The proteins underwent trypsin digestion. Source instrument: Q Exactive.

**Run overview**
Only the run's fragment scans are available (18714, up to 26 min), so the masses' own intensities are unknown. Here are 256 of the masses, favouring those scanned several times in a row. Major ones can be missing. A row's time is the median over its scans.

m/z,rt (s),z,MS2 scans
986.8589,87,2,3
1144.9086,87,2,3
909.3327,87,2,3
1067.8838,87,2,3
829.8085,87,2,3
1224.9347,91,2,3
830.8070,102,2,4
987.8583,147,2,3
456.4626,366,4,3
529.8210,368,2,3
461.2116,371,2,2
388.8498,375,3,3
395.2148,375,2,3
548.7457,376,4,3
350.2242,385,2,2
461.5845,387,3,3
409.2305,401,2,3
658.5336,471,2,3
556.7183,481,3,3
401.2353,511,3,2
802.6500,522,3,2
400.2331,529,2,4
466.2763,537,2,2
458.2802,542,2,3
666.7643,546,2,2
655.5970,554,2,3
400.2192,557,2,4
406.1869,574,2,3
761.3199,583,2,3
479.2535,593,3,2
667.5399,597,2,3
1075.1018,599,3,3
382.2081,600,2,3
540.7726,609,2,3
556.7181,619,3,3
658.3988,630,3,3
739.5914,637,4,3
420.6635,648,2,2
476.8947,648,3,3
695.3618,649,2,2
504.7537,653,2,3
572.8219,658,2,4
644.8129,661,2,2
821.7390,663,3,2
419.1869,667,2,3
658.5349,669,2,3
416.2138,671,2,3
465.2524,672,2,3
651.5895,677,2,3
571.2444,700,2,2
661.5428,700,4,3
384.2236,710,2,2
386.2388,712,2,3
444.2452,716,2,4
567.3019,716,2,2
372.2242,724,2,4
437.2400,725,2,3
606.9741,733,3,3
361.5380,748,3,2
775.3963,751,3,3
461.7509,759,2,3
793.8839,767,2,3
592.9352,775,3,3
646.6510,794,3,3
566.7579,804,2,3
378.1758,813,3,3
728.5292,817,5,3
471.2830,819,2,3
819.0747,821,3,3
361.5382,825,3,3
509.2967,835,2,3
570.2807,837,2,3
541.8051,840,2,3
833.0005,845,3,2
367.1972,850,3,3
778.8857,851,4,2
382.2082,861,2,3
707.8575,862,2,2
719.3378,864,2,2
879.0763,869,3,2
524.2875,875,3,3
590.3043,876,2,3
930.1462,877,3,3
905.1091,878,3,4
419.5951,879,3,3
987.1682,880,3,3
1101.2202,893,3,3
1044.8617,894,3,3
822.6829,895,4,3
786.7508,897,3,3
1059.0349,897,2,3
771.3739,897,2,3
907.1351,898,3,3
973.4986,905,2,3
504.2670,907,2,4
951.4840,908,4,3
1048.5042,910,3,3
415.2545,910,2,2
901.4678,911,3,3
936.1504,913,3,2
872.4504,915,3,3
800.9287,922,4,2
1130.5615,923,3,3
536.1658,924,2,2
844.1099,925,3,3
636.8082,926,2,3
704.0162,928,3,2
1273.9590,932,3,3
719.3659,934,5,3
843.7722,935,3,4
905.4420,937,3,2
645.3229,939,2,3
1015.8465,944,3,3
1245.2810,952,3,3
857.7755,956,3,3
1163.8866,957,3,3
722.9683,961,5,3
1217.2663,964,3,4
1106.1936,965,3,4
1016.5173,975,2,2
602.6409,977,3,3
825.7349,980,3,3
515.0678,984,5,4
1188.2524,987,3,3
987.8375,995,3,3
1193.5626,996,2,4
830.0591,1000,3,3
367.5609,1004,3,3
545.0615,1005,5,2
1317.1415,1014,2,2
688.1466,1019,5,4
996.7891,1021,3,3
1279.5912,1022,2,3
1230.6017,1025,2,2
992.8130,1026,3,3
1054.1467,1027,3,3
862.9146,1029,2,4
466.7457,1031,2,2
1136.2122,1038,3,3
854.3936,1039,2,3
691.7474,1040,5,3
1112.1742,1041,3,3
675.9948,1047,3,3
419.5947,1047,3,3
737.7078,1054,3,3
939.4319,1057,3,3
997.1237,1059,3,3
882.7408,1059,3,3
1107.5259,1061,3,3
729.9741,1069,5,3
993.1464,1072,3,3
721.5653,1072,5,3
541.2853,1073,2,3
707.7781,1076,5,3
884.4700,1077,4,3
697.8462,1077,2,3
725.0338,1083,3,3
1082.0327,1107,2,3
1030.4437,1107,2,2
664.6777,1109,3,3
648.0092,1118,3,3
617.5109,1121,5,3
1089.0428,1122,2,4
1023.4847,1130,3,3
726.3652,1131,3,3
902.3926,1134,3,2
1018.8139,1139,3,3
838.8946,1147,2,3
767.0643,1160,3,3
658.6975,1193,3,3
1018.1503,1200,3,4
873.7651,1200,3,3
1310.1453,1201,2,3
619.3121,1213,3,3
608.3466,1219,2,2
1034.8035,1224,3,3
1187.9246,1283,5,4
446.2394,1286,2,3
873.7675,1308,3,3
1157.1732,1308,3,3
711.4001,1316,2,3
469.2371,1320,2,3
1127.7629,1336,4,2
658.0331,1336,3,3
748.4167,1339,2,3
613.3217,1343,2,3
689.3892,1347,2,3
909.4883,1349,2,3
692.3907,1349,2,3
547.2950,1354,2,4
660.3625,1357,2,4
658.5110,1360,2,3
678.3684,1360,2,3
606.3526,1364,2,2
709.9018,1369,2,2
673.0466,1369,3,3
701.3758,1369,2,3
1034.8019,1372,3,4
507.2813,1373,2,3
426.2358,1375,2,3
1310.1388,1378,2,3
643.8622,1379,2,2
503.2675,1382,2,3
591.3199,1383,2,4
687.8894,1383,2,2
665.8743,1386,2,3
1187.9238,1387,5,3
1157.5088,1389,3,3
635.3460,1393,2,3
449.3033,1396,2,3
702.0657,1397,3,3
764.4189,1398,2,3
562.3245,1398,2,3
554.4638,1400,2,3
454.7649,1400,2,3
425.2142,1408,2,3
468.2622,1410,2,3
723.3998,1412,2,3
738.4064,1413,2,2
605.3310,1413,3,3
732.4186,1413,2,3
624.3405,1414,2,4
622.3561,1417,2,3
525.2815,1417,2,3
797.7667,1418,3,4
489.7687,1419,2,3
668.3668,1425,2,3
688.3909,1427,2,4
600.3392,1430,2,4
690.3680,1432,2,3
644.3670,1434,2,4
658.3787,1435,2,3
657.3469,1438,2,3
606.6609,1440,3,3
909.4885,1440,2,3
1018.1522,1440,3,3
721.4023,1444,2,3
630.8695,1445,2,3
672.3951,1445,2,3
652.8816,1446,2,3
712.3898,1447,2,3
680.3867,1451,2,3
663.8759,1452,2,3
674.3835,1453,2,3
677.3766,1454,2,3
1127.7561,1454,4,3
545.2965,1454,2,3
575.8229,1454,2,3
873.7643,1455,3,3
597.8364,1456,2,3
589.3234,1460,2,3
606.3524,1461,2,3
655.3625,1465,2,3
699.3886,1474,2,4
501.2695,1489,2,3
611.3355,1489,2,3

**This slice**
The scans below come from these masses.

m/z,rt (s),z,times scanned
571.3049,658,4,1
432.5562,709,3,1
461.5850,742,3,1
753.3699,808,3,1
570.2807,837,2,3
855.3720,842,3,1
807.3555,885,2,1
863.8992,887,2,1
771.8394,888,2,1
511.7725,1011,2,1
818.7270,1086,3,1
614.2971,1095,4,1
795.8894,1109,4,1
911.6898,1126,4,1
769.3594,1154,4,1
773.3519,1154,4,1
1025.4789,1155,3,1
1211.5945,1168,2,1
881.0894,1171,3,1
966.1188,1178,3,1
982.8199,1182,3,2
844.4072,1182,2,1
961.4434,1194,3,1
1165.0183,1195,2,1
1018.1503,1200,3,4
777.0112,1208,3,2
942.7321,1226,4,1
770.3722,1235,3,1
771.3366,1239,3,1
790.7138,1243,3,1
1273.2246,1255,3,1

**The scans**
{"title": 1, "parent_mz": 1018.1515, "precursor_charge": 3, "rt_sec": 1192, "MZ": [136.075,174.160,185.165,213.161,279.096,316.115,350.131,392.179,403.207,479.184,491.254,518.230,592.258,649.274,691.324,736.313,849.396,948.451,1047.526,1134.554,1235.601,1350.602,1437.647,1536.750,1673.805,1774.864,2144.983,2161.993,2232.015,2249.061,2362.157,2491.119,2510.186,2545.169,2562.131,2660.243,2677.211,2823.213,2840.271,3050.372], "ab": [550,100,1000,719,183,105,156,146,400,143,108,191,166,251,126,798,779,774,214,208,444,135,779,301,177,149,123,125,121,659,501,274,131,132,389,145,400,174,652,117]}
What each peak is: a2 (185.165) | y6 (736.313) | y13 (1437.647) | y7 (849.396) | y8 (948.451) | b2 (213.161) | y20 (2249.061) | y25 (2840.271) | Y immonium (136.075) | y21 (2362.157) | y11 (1235.601) | y3 (403.207) | y24 (2677.211) | y14 (1536.750) | y22 (2491.119) | y5 (649.274) | y9 (1047.526) | y10 (1134.554) | y4 (518.230) | internal-YD (279.096) | y15 (1673.805) | y25-NH3 (2823.213) | y16 (1774.864) | internal-LYD (392.179) | y24-NH3 (2660.243) | y23-NH3 (2545.169) | b6 (691.324) | y19 (2161.993) | y19-NH3 (2144.983) | y20-NH3 (2232.015) | b4 (491.254) | internal-DAE (316.115)
Peptide: VLYDAELSQMQTHVSDTSVVLSMDNNR (confident)

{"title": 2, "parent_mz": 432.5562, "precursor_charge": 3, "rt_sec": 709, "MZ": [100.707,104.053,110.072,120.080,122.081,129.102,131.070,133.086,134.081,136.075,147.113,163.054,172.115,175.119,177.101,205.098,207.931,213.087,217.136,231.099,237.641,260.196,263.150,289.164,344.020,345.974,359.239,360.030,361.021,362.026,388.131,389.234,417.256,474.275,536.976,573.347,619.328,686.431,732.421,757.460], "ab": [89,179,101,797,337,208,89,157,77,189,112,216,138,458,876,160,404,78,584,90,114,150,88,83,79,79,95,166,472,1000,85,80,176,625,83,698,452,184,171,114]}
What each peak is: a2 (177.101) | F immonium (120.080) | y6 (573.347) | y5 (474.275) | y1 (175.119) | y7 (686.431) | y4 (417.256) | b2 (205.098) | y8 (757.460) | y5++ (237.641)
Peptide: GFSCGSAIVGGGKR (probable)

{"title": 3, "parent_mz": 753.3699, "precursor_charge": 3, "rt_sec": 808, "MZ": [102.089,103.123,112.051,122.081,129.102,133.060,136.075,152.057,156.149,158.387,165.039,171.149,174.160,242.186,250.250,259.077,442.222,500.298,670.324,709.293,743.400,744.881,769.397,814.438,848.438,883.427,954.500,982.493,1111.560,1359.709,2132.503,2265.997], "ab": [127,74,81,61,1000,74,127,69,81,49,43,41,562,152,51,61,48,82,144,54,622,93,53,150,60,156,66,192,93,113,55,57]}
What each peak is: y7 (743.400) | b10 (982.493) | b9 (883.427) | y8 (814.438) | b7 (670.324) | b11 (1111.560) | b8 (769.397) | b9++ (442.222)
Peptide: RGQVGGDVNVEM[Oxidation]DAAPGVDLSR (probable)

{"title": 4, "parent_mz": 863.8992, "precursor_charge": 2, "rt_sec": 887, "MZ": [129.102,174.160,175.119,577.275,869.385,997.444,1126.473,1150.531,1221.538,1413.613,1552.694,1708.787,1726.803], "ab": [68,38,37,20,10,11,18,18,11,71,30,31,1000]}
What each peak is: y11 (1413.613) | y1 (175.119) | b13 (1552.694) | y5 (577.275) | y9 (1126.473) | b9 (1150.531) | b10 (1221.538) | y8 (997.444) | y7 (869.385)
Peptide: LAEMREQYEAMAER (confident)

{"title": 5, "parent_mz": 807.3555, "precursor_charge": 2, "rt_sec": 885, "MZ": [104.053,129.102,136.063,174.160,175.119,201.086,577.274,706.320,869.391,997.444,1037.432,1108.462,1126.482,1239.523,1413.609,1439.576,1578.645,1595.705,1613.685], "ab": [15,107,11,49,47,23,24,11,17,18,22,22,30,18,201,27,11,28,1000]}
Relative to scan 4, the neutral mass is about 113.09 Da lighter. Recurring here: scan 4's y1, y5, y7, y8, y9 and y11. Moved by the same mass: that scan's b9 to 1037.432 (b8 here), b10 to 1108.462 (b9 here), b13 to 1439.576 (b12 here).
What each peak is: y11 (1413.609) | y1 (175.119) | y9 (1126.482) | b12 (1439.576) | y5 (577.274) | b2 (201.086) | b9 (1108.462) | b8 (1037.432) | y8 (997.444) | b10 (1239.523) | y7 (869.391) | M immonium (104.053) | y6 (706.320)
Peptide: AEMREQYEAMAER (confident)

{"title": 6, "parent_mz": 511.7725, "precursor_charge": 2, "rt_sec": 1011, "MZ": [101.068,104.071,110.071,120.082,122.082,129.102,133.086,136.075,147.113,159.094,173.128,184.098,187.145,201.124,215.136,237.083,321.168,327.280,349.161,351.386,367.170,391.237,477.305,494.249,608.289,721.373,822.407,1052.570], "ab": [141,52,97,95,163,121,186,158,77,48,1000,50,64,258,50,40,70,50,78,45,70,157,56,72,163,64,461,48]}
What each peak is: a2 (173.128) | b2 (201.124) | y5 (608.289) | y3 (391.237) | y1-H2O (129.102) | F immonium (120.082) | y1 (147.113) | y4 (494.249) | y6 (721.373)
Peptide: TVTINCPFK (probable)

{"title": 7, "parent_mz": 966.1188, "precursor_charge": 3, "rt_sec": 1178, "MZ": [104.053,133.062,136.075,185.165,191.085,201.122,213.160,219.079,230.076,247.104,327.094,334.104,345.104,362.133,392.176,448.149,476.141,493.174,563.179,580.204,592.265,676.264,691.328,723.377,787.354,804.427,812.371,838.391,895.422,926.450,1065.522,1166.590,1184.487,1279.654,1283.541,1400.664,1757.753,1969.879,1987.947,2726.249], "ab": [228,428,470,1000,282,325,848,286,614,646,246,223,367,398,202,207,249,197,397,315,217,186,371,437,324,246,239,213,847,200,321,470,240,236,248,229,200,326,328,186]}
Compared with scan 1, this peptide measures about 156.10 Da lighter. The peaks in common include that scan's b2 and b6. Moved by the same mass: scan 1's y3 to 247.104 (y2 here), y4 to 362.133 (y3 here), y5 to 493.174 (y4 here), y6 to 580.204 (y5 here).
What each peak is: a2 (185.165) | b2 (213.160) | y2 (247.104) | y2-NH3 (230.076) | Y immonium (136.075) | y1 (133.062) | y3 (362.133) | y5-NH3 (563.179) | b6 (691.328) | y3-NH3 (345.104) | internal-LS (201.122) | y5 (580.204) | internal-SM (219.079) | internal-SM-CO (191.085) | y4-NH3 (476.141) | b7 (804.427) | M immonium (104.053) | internal-SMDN (448.149) | y4 (493.174) | y6-NH3 (676.264)
Peptide: VLYDAELSQMQTHVSDTSVVLSMDNN (probable)

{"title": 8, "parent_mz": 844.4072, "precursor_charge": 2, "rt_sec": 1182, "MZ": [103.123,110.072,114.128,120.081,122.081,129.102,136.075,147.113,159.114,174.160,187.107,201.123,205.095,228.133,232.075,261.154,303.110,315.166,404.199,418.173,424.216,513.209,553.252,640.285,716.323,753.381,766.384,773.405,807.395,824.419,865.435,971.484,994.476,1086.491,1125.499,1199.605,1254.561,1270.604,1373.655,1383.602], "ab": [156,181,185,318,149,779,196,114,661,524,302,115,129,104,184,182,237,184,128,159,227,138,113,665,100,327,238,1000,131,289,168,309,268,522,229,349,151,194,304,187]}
What each peak is: y1-H2O (129.102) | y5 (640.285) | a2 (159.114) | y9 (1086.491) | y10 (1199.605) | y6 (753.381) | F immonium (120.081) | y8 (971.484) | y12 (1373.655) | b2 (187.107) | y7 (824.419) | internal-QCA (303.110) | y3 (424.216) | Y immonium (136.075) | b3 (315.166) | internal-QC (232.075) | y2 (261.154) | b4 (418.173) | y7-NH3 (807.395) | y7-NH3++ (404.199) | internal-IS (201.123) | y1 (147.113) | y4 (553.252) | internal-VQ (228.133)
Peptide: SVQCALDFAISEYNK (probable)

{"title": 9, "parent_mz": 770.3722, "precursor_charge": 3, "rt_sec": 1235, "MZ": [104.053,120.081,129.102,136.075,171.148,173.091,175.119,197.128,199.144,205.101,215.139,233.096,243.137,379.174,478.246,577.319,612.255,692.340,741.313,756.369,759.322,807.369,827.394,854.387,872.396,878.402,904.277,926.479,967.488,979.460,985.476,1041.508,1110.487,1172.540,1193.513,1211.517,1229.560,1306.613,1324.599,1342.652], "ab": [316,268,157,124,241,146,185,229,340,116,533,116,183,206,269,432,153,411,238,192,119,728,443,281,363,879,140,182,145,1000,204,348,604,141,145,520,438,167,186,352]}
What each peak is: y9 (979.460) | y8 (878.402) | y7 (807.369) | y10 (1110.487) | a2 (215.139) | y11 (1211.517) | y5 (577.319) | y6 (692.340) | b8 (872.396) | internal-VV (199.144) | M immonium (104.053) | b8-H2O (854.387) | y4 (478.246) | internal-VV-CO (171.148) | b7-H2O (741.313) | y3 (379.174) | b9 (985.476) | y12 (1324.599) | y1 (175.119) | b2 (243.137) | y12-H2O (1306.613) | b6-H2O (612.255) | internal-TA (173.091) | y11-H2O (1193.513) | b9-H2O (967.488) | b7 (759.322) | internal-TM (233.096) | internal-TM-CO (205.101)
Peptide: ELTNDGELILTMTADDVVCTR (probable)

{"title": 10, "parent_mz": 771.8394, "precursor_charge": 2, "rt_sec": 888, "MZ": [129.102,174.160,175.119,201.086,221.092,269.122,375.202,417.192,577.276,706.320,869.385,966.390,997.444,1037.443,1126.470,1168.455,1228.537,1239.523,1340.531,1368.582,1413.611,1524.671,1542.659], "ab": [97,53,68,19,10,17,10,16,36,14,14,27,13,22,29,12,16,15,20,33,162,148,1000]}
Compared with scan 5, the neutral mass is about 71.03 Da lighter. Shared peaks include that scan's y1, y5, y6, y7, y8, y9 and y11. Shifted by that mass: that scan's b8 to 966.390 (b7 here), b9 to 1037.443 (b8 here).
What each peak is: y11 (1413.611) | y1 (175.119) | y5 (577.276) | b11 (1368.582) | y9 (1126.470) | b7 (966.390) | b8 (1037.443) | b3 (417.192) | b10 (1239.523) | y7 (869.385) | y6 (706.320) | y8 (997.444) | b9 (1168.455) | y3 (375.202)
Peptide: EMREQYEAMAER (confident)

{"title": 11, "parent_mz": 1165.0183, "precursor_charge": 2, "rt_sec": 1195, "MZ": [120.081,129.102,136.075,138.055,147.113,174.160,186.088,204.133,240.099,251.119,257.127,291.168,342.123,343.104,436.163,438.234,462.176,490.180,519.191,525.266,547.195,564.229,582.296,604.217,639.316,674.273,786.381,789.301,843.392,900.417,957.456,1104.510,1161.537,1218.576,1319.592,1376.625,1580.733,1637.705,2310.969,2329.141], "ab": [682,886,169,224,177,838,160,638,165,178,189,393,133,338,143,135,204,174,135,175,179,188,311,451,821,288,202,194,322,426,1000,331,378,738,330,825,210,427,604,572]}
What each peak is: y11 (957.456) | y1-H2O (129.102) | y16 (1376.625) | y7 (639.316) | y14 (1218.576) | F immonium (120.081) | y2 (204.133) | b7-NH3 (604.217) | y19 (1637.705) | y10 (900.417) | y3 (291.168) | y13 (1161.537) | b4-NH3 (343.104) | y12 (1104.510) | y15 (1319.592) | y9 (843.392) | y6 (582.296) | b8-H2O (674.273) | y18 (1580.733) | y8 (786.381) | b10-NH3 (789.301) | b3 (257.127) | b6 (564.229) | b6-NH3 (547.195) | y1 (147.113) | y5 (525.266) | b5-NH3 (490.180) | b3-NH3 (240.099) | b2 (186.088) | y4 (438.234) | b4-H2O (342.123)
Peptide: QGACFGGAGGFGTGGFGGGFGGSFSGK (probable)

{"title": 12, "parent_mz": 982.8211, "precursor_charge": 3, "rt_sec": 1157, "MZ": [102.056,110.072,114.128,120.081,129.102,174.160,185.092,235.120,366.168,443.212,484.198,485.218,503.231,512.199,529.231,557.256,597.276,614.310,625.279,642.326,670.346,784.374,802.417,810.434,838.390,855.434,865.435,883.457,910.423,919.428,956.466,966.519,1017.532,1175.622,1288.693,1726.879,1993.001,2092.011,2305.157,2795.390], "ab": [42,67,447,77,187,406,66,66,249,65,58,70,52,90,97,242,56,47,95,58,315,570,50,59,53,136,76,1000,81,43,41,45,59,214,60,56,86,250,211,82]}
What each peak is: y19 (2092.011) | y3 (366.168) | y11 (1175.622) | y21 (2305.157) | b8 (855.434) | b5 (529.231) | b6-NH3 (625.279) | b5-NH3 (512.199) | y18 (1993.001) | F immonium (120.081) | y4-H2O (485.218) | H immonium (110.072) | y12 (1288.693) | y9 (1017.532) | b6 (642.326) | b8-NH3 (838.390) | y4 (503.231) | y7 (802.417) | E immonium (102.056)
Peptide: LGEDNINVVEGNEQFISASKSIVHPSY (probable)

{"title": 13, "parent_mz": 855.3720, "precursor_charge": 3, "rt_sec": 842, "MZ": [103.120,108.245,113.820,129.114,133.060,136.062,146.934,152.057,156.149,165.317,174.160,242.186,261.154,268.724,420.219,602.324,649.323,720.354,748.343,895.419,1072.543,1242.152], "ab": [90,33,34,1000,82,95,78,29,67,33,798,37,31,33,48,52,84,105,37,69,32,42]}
What each peak is: none
Peptide: none found

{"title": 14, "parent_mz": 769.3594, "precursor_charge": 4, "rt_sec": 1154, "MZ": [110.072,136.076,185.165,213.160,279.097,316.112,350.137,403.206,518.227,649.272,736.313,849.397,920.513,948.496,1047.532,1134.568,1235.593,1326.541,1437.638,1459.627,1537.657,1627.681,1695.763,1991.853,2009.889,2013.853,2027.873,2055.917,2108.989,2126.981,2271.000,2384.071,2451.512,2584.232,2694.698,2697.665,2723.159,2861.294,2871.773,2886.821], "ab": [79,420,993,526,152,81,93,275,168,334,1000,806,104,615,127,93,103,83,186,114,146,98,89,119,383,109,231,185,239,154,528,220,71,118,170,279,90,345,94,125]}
Relative to scan 1, the neutral mass is about 21.98 Da heavier. Recurring here: that scan's y3, y4, y5, y6, y7, y9, y10 and y11. Shifted by that mass: scan 1's y13 to 1459.627, y15 to 1695.763, y20 to 2271.000.
What each peak is: y6 (736.313) | a2 (185.165) | y7 (849.397) | y20 (2271.000) | b2 (213.160) | Y immonium (136.076) | b18-H2O (2009.889) | y5 (649.272) | y3 (403.206) | b19-H2O (2108.989) | b18 (2027.873) | y21 (2384.071) | y18 (2055.917) | y4 (518.227) | b19 (2126.981) | internal-YD (279.097) | y9 (1047.532) | y13 (1459.627) | y11 (1235.593) | y10 (1134.568) | internal-YDA (350.137) | y15 (1695.763) | internal-DAE (316.112) | H immonium (110.072)
Peptide: VLYDAELSQMQTHVSDTSVVLSMDNNR and a sodium ion in place of a proton (+21.982 Da), position not fixed by the fragments (probable)

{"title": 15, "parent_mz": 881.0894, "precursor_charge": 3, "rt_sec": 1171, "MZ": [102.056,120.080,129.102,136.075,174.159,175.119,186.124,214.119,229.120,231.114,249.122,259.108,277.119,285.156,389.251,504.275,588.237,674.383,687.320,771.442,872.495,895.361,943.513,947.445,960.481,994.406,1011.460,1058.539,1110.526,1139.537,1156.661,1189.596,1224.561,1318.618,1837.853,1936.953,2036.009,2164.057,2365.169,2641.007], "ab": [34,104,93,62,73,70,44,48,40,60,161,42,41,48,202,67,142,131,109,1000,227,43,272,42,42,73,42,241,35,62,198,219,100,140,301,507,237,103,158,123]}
What each peak is: none
Peptide: no confident match

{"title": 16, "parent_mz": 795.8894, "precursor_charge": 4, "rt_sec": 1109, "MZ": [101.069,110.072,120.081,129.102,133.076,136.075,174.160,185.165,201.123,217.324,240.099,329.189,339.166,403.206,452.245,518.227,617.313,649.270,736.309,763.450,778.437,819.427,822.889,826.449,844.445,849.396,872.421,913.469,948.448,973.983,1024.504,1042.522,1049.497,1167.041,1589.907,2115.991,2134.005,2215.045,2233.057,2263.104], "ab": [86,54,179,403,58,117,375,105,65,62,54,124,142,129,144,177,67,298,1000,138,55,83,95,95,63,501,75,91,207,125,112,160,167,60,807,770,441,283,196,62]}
Against scan 1, the neutral mass is about 128.10 Da heavier. Shared peaks include that scan's y3, y4, y5, y6, y7 and y8. Shifted by that mass: that scan's b6 to 819.427 (b7 here).
What each peak is: y6 (736.309) | b19-H2O (2115.991) | y7 (849.396) | b19 (2134.005) | y5 (649.270) | b20-H2O (2215.045) | y8 (948.448) | b20 (2233.057) | y4 (518.227) | y3 (403.206) | Y immonium (136.075) | Q immonium (101.069) | b7 (819.427) | internal-LS (201.123) | H immonium (110.072)
Peptide: KVLYDAELSQMQTHVSDTSVVLSMDNNR (probable)

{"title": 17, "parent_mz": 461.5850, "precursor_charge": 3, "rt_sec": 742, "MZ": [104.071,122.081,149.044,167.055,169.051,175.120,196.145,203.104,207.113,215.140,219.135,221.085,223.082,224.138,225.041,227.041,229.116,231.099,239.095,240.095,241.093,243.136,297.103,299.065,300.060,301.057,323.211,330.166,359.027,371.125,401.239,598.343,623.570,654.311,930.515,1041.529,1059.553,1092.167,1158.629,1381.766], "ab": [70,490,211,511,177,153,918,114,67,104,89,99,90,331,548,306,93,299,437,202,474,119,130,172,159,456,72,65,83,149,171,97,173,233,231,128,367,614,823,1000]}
What each peak is: y10 (1158.629) | y9 (1059.553) | y8 (930.515) | y1 (175.120) | y9-H2O (1041.529) | y5-NH3 (598.343) | b2-H2O (207.113)
Peptide: [Gln->pyro-Glu]-QLVESDINGLRR (probable)

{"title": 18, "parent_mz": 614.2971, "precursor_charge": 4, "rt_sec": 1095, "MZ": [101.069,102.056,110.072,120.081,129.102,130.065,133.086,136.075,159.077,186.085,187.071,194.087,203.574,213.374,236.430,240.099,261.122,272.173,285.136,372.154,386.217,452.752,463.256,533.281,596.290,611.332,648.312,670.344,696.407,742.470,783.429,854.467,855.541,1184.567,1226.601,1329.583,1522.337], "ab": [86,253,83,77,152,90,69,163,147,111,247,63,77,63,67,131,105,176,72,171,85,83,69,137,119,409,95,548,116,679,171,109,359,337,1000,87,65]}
What each peak is: y5 (670.344) | b5 (611.332) | E immonium (102.056) | y2 (272.173) | y6 (783.429) | y4 (533.281) | y7 (854.467) | y12-NH3++ (648.312) | y3 (386.217) | H immonium (110.072) | F immonium (120.081) | b2 (285.136) | y8++ (463.256)
Peptide: FHVNLLCGEEQGSDAALHFNPR (probable)

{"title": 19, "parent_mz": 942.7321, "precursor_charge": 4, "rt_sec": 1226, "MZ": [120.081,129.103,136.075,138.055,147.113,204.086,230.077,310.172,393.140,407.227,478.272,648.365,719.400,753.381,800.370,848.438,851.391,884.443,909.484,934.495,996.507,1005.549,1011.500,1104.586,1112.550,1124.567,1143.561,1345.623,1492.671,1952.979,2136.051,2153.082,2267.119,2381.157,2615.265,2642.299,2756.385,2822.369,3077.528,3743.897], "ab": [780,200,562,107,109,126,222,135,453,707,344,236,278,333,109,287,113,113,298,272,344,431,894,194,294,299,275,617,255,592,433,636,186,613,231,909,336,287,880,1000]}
What each peak is: b25 (2642.299) | y9 (1011.500) | F immonium (120.081) | y3 (407.227) | b20 (2153.082) | b22 (2381.157) | b18 (1952.979) | Y immonium (136.075) | b20-NH3 (2136.051) | y4 (478.272) | b21-H2O++ (1124.567) | b10 (1112.550) | y8 (848.438) | y7 (719.400) | y18-NH3++ (934.495) | y6 (648.365) | internal-DGG (230.077) | y1-H2O (129.103) | y2 (310.172) | b7 (800.370) | y1 (147.113)
Peptide: RDSPIQCIQAIAENRADAVTLDGGFIYEAGLAPYK selected as M+2 (likely) or RDSPIQCIQAIAEN[+0.9840]RADAVTLDGGFIYEAGLAPYK selected as M+1 (unlikely)
Deamidation and a 13C precursor both add about 1 Da.

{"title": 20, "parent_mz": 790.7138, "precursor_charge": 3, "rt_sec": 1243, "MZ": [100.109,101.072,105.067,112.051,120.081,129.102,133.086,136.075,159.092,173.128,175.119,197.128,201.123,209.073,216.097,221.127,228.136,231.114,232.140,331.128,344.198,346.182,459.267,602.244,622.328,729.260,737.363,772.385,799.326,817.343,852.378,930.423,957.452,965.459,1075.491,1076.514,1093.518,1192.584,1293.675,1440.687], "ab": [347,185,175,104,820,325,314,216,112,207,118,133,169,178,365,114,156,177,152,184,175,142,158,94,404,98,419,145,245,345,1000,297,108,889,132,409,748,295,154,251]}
What each peak is: y7 (852.378) | y8 (965.459) | F immonium (120.081) | y9 (1093.518) | y6 (737.363) | y9-NH3 (1076.514) | y5 (622.328) | b2 (216.097) | b9 (817.343) | b10 (930.423) | y10 (1192.584) | y12 (1440.687) | b9-H2O (799.326) | Y immonium (136.075) | internal-TV-CO (173.128) | Q immonium (101.072) | b3 (331.128) | internal-TV (201.123) | y4 (459.267) | y2 (232.140) | y3 (346.182) | y1 (175.119) | b8-NH3 (729.260)
Peptide: SQDESGAAAIFTVQLDDYLNGR (confident)

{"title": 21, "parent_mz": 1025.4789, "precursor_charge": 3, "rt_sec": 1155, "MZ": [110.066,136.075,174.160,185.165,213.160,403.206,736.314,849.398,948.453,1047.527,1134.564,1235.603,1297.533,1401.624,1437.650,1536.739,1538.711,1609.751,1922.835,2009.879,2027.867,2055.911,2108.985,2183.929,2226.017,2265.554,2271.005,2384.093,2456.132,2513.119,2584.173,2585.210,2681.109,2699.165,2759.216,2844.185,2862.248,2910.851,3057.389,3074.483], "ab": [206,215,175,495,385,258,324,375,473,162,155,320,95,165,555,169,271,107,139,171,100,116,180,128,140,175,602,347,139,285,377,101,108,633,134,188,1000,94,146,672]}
Same neutral mass and time as scan 14, whose y6, y7, y9, y10, y11, y18, y20 and y21 recur. So this is probably the same peptide, though this scan can't settle it alone.
What each peak is: none
Peptide: unassigned

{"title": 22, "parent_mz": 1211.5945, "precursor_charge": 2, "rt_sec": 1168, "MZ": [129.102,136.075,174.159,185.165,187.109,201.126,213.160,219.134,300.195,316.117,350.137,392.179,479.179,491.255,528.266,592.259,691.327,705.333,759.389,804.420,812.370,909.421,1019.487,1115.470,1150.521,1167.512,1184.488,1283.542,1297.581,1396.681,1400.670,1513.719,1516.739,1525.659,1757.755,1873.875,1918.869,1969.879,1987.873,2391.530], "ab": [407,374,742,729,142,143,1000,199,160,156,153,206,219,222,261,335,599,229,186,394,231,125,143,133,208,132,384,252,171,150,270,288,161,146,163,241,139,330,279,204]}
Compared with scan 7, the neutral mass is about 474.16 Da lighter. Shared peaks include scan 7's b2, b6 and b7.
What each peak is: b2 (213.160) | a2 (185.165) | b6 (691.327) | b7 (804.420) | Y immonium (136.075) | y14-H2O (1513.719) | b18-H2O (1987.873) | b4 (491.255) | internal-YDAE (479.179) | internal-LYD (392.179) | y2 (219.134) | b13 (1516.739) | y3-H2O (300.195) | internal-YDA (350.137) | b9 (1019.487) | y2-H2O (201.126) | internal-VS (187.109) | b17 (1918.869) | b16++ (909.421)
Peptide: VLYDAELSQMQTHVSDTSVVLS (probable)

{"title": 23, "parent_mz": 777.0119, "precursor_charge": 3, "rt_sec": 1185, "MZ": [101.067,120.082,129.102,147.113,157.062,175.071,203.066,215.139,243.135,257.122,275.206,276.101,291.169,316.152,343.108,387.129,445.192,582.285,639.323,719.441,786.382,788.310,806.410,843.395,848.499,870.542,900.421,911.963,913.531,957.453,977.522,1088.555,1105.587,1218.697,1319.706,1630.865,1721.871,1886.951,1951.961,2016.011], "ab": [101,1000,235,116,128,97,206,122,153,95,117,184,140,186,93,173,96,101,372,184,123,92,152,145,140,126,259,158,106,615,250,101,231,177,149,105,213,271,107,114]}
Same neutral mass as scan 11, at another charge and at about the same time. Shared peaks include that scan's b3, y1, y3, y6, y8, y9, y10 and y11.
What each peak is: F immonium (120.082) | y11 (957.453) | y10 (900.421) | y1-H2O (129.102) | y9 (843.395) | y3 (291.169) | y8 (786.382) | y1 (147.113) | y6 (582.285) | b3 (257.122) | b4-NH3 (343.108) | b10-H2O (788.310)
Peptide: QGACFGGAGGFGTGGFGGGFGGSFSGK (probable)

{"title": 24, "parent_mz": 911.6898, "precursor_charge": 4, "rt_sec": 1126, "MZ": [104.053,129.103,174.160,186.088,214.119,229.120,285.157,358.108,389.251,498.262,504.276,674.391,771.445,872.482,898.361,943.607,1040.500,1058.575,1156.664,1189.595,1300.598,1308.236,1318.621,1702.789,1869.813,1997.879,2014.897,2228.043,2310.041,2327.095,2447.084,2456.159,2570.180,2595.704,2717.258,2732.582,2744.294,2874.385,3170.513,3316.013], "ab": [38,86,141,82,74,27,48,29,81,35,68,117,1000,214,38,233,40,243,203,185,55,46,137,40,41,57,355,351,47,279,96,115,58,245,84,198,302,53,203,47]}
What each peak is: none
Peptide: unidentified

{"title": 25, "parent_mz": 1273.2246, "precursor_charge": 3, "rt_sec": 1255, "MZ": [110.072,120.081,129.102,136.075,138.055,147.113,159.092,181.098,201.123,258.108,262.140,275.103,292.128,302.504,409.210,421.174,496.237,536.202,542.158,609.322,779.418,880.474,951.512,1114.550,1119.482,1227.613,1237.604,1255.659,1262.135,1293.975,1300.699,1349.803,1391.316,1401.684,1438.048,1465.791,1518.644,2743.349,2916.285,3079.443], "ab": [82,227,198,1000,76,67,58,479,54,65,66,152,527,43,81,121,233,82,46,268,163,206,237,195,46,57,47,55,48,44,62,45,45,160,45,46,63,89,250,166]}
What each peak is: Y immonium (136.075) | b2 (292.128) | y5 (609.322) | y9 (951.512) | y4 (496.237) | F immonium (120.081) | y8 (880.474) | y1-H2O (129.102) | y7 (779.418) | y12 (1401.684) | b2-NH3 (275.103) | b3 (421.174) | b4 (536.202) | H immonium (110.072) | y3 (409.210) | y1 (147.113) | y2 (262.140) | internal-QE (258.108) | W immonium (159.092) | internal-LS (201.123)
Peptide: YQEDTCYGDAGSAFAVHDLEEDTWYATGILSFDK (probable)

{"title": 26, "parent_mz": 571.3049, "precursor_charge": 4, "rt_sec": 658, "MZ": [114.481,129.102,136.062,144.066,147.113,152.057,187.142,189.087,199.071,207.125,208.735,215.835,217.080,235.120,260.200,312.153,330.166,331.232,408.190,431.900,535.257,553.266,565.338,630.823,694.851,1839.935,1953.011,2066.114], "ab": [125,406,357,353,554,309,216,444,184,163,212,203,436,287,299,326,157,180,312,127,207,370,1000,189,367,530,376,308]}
What each peak is: y5 (565.338) | y1 (147.113) | y17 (1839.935) | a2 (189.087) | b2 (217.080) | y1-H2O (129.102) | y18 (1953.011) | b3-H2O (312.153) | y19 (2066.114) | y2 (260.200) | internal-PH (235.120) | y12++ (630.823) | b2-H2O (199.071) | y3 (331.232) | internal-PH-CO (207.125) | b3 (330.166)
Peptide: DTLLTNKHVVDATHGDPHALK (probable)

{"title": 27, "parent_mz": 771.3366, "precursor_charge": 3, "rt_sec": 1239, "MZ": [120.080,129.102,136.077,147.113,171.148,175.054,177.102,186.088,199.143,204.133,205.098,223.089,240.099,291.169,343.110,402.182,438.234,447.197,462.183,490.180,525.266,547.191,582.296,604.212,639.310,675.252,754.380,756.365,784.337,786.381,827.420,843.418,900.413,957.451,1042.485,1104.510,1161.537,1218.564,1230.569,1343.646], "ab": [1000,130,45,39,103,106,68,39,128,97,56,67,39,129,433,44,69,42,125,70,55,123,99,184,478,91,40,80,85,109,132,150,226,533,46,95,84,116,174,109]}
Relative to scan 23, the neutral mass is about 17.03 Da lighter. The peaks in common include scan 23's y1, y3, y6, y8, y10 and y11. Shifted by that mass: scan 23's b3 to 240.099.
What each peak is: F immonium (120.080) | y11 (957.451) | y7 (639.310) | b4 (343.110) | y10 (900.413) | b7 (604.212) | y1-H2O (129.102) | y3 (291.169) | a5 (462.183) | b6 (547.191) | y14 (1218.564) | y8 (786.381) | internal-AC (175.054) | y6 (582.296) | y2 (204.133) | y12 (1104.510) | b8 (675.252) | y13 (1161.537) | b5 (490.180) | y4 (438.234) | internal-FG-CO (177.102) | internal-FG (205.098) | y5 (525.266) | b3 (240.099) | internal-GGA (186.088) | y1 (147.113)
Peptide: [-17.0265]-QGACFGGAGGFGTGGFGGGFGGSFSGK (probable)

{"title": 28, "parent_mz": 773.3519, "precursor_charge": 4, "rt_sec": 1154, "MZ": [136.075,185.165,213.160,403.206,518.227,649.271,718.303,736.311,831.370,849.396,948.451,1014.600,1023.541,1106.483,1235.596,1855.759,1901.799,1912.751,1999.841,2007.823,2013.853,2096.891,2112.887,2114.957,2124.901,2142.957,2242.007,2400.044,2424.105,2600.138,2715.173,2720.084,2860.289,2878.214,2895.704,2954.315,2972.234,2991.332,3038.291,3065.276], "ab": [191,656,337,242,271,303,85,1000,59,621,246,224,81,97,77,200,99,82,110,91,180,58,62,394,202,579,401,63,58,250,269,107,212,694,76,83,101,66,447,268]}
What each peak is: y6 (736.311) | y25 (2878.214) | a2 (185.165) | y7 (849.396) | b19 (2142.957) | b20 (2242.007) | b2 (213.160) | y5 (649.271) | y4 (518.227) | y24 (2715.173) | y23 (2600.138) | y8 (948.451) | y3 (403.206) | b19-H2O (2124.901) | b16 (1855.759) | Y immonium (136.075) | y6-H2O (718.303) | y11 (1235.596) | y26 (2991.332) | y21 (2400.044) | y7-H2O (831.370) | b22-H2O (2424.105)
Peptide: VLYDAELSQMQTHVSDTSVVLSMDNNR with a calcium ion in place of two protons (+37.947 Da); the site is not settled (possible)

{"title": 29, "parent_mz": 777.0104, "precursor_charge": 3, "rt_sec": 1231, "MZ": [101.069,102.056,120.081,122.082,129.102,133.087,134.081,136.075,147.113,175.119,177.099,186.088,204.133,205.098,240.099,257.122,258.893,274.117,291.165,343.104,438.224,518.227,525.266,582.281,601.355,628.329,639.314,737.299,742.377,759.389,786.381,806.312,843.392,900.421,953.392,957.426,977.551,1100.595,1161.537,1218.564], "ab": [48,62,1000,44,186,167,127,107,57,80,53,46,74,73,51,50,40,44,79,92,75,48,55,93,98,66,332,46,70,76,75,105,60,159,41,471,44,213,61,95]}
The same precursor as scan 23. Recurring here: that scan's b3, y1, y3, y6, y8, y9 and y10.
What each peak is: F immonium (120.081) | y11 (957.426) | y7 (639.314) | y1-H2O (129.102) | y10 (900.421) | b10 (806.312) | y14 (1218.564) | y6 (582.281) | b4-NH3 (343.104) | y3 (291.165) | y8 (786.381) | y2 (204.133) | internal-FG (205.098) | y13 (1161.537) | y9 (843.392) | y1 (147.113) | y5 (525.266) | b3-NH3 (240.099) | b3 (257.122) | a1 (101.069) | b2 (186.088) | b11 (953.392)
Peptide: QGACFGGAGGFGTGGFGGGFGGSFSGK (probable)

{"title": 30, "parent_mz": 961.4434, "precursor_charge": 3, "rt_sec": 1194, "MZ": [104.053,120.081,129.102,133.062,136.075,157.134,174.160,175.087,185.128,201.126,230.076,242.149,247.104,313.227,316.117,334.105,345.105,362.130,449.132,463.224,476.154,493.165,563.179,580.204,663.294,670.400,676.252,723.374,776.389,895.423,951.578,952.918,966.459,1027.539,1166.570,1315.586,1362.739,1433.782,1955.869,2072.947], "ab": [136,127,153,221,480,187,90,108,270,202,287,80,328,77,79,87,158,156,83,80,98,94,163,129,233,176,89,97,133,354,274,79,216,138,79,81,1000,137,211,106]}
What each peak is: Y immonium (136.075) | y2 (247.104) | y2-NH3 (230.076) | b2 (185.128) | b6 (663.294) | y1 (133.062) | a2 (157.134) | y5-NH3 (563.179) | y3-NH3 (345.105) | y3 (362.130) | M immonium (104.053) | b7 (776.389) | y5 (580.204) | b19-H2O (2072.947) | y4-NH3 (476.154) | y4 (493.165) | y6-NH3 (676.252) | internal-SMD (334.105) | b4 (463.224) | internal-DAE (316.117)
Peptide: ALYDAELSQMQTHISDTSVVLSMDNN (probable)

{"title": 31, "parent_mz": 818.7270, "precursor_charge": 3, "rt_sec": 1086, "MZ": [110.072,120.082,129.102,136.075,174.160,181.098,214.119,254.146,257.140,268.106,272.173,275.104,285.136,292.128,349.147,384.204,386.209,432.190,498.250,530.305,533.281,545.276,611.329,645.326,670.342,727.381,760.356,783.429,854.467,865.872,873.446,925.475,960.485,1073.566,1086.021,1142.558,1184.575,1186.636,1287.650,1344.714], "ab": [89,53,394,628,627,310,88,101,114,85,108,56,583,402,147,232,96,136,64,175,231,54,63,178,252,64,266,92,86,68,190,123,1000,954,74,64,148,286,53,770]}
The same neutral mass as scan 18, in a different charge state and at about the same time. Recurring here: that scan's b2, b5, y2, y3, y4, y5, y6 and y7.
What each peak is: b2 (285.136) | y5 (670.342) | b3 (384.204) | y4 (533.281) | y11 (1184.575) | a2 (257.140) | y2 (272.173) | y3 (386.209) | y6 (783.429) | H immonium (110.072) | y7 (854.467) | y16++ (865.872) | b4 (498.250) | b5 (611.329) | F immonium (120.082)
Peptide: FHVNLLCGEEQGSDAALHFNPR (probable)

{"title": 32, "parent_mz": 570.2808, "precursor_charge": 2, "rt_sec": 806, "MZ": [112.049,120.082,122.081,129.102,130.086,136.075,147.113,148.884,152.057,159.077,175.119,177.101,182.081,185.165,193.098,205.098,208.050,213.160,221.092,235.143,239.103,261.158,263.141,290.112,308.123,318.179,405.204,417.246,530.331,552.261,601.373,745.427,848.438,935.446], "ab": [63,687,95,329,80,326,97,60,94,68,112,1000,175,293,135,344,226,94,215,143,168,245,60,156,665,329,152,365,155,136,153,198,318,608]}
Against scan 2, this peptide measures about 156.10 Da lighter. Shared peaks include that scan's b2. Shifted by that mass: scan 2's y4 to 261.158 (y3 here), y5 to 318.179 (y4 here), y6 to 417.246 (y5 here), y7 to 530.331 (y6 here), y8 to 601.373 (y7 here).
What each peak is: a2 (177.101) | F immonium (120.082) | y11 (935.446) | y5 (417.246) | b2 (205.098) | y4 (318.179) | y1-H2O (129.102) | y10 (848.438) | internal-IV-CO (185.165) | y3 (261.158) | y9 (745.427) | y6 (530.331) | y7 (601.373) | y1 (147.113) | internal-IV (213.160) | y1-NH3 (130.086) | internal-SA (159.077)
Peptide: GFSCGSAIVGGGK (probable)

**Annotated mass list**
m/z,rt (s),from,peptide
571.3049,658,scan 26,DTLLTNKHVVDATHGDPHALK
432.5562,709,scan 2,GFSCGSAIVGGGKR
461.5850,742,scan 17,[Gln->pyro-Glu]-QLVESDINGLRR
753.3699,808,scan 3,RGQVGGDVNVEM[Oxidation]DAAPGVDLSR
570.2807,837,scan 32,GFSCGSAIVGGGK
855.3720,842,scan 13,unassigned
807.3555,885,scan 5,AEMREQYEAMAER
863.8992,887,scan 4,LAEMREQYEAMAER
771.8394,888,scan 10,EMREQYEAMAER
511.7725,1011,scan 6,TVTINCPFK
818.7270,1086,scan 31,FHVNLLCGEEQGSDAALHFNPR
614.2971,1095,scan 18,FHVNLLCGEEQGSDAALHFNPR
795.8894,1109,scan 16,KVLYDAELSQMQTHVSDTSVVLSMDNNR
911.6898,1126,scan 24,unassigned
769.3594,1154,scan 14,VLYDAELSQMQTHVSDTSVVLSMDNNR + a sodium ion in place of a proton (+21.982 Da) (site open)
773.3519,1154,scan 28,"VLYDAELSQMQTHVSDTSVVLSMDNNR and a calcium ion in place of two protons (+37.947 Da), position not fixed by the fragments (only a guess)"
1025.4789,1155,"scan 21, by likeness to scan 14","VLYDAELSQMQTHVSDTSVVLSMDNNR, carrying a sodium ion in place of a proton (+21.982 Da) at an undetermined site"
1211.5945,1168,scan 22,VLYDAELSQMQTHVSDTSVVLS
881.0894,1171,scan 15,unassigned
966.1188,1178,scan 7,VLYDAELSQMQTHVSDTSVVLSMDNN
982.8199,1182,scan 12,LGEDNINVVEGNEQFISASKSIVHPSY
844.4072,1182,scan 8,SVQCALDFAISEYNK
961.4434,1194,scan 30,ALYDAELSQMQTHISDTSVVLSMDNN
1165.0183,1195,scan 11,QGACFGGAGGFGTGGFGGGFGGSFSGK
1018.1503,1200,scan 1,VLYDAELSQMQTHVSDTSVVLSMDNNR
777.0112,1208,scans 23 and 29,QGACFGGAGGFGTGGFGGGFGGSFSGK
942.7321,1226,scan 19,RDSPIQCIQAIAENRADAVTLDGGFIYEAGLAPYK selected as M+2 (uncertain)
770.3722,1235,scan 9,ELTNDGELILTMTADDVVCTR
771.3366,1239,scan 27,[-17.0265]-QGACFGGAGGFGTGGFGGGFGGSFSGK
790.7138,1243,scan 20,SQDESGAAAIFTVQLDDYLNGR
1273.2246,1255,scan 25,YQEDTCYGDAGSAFAVHDLEEDTWYATGILSFDK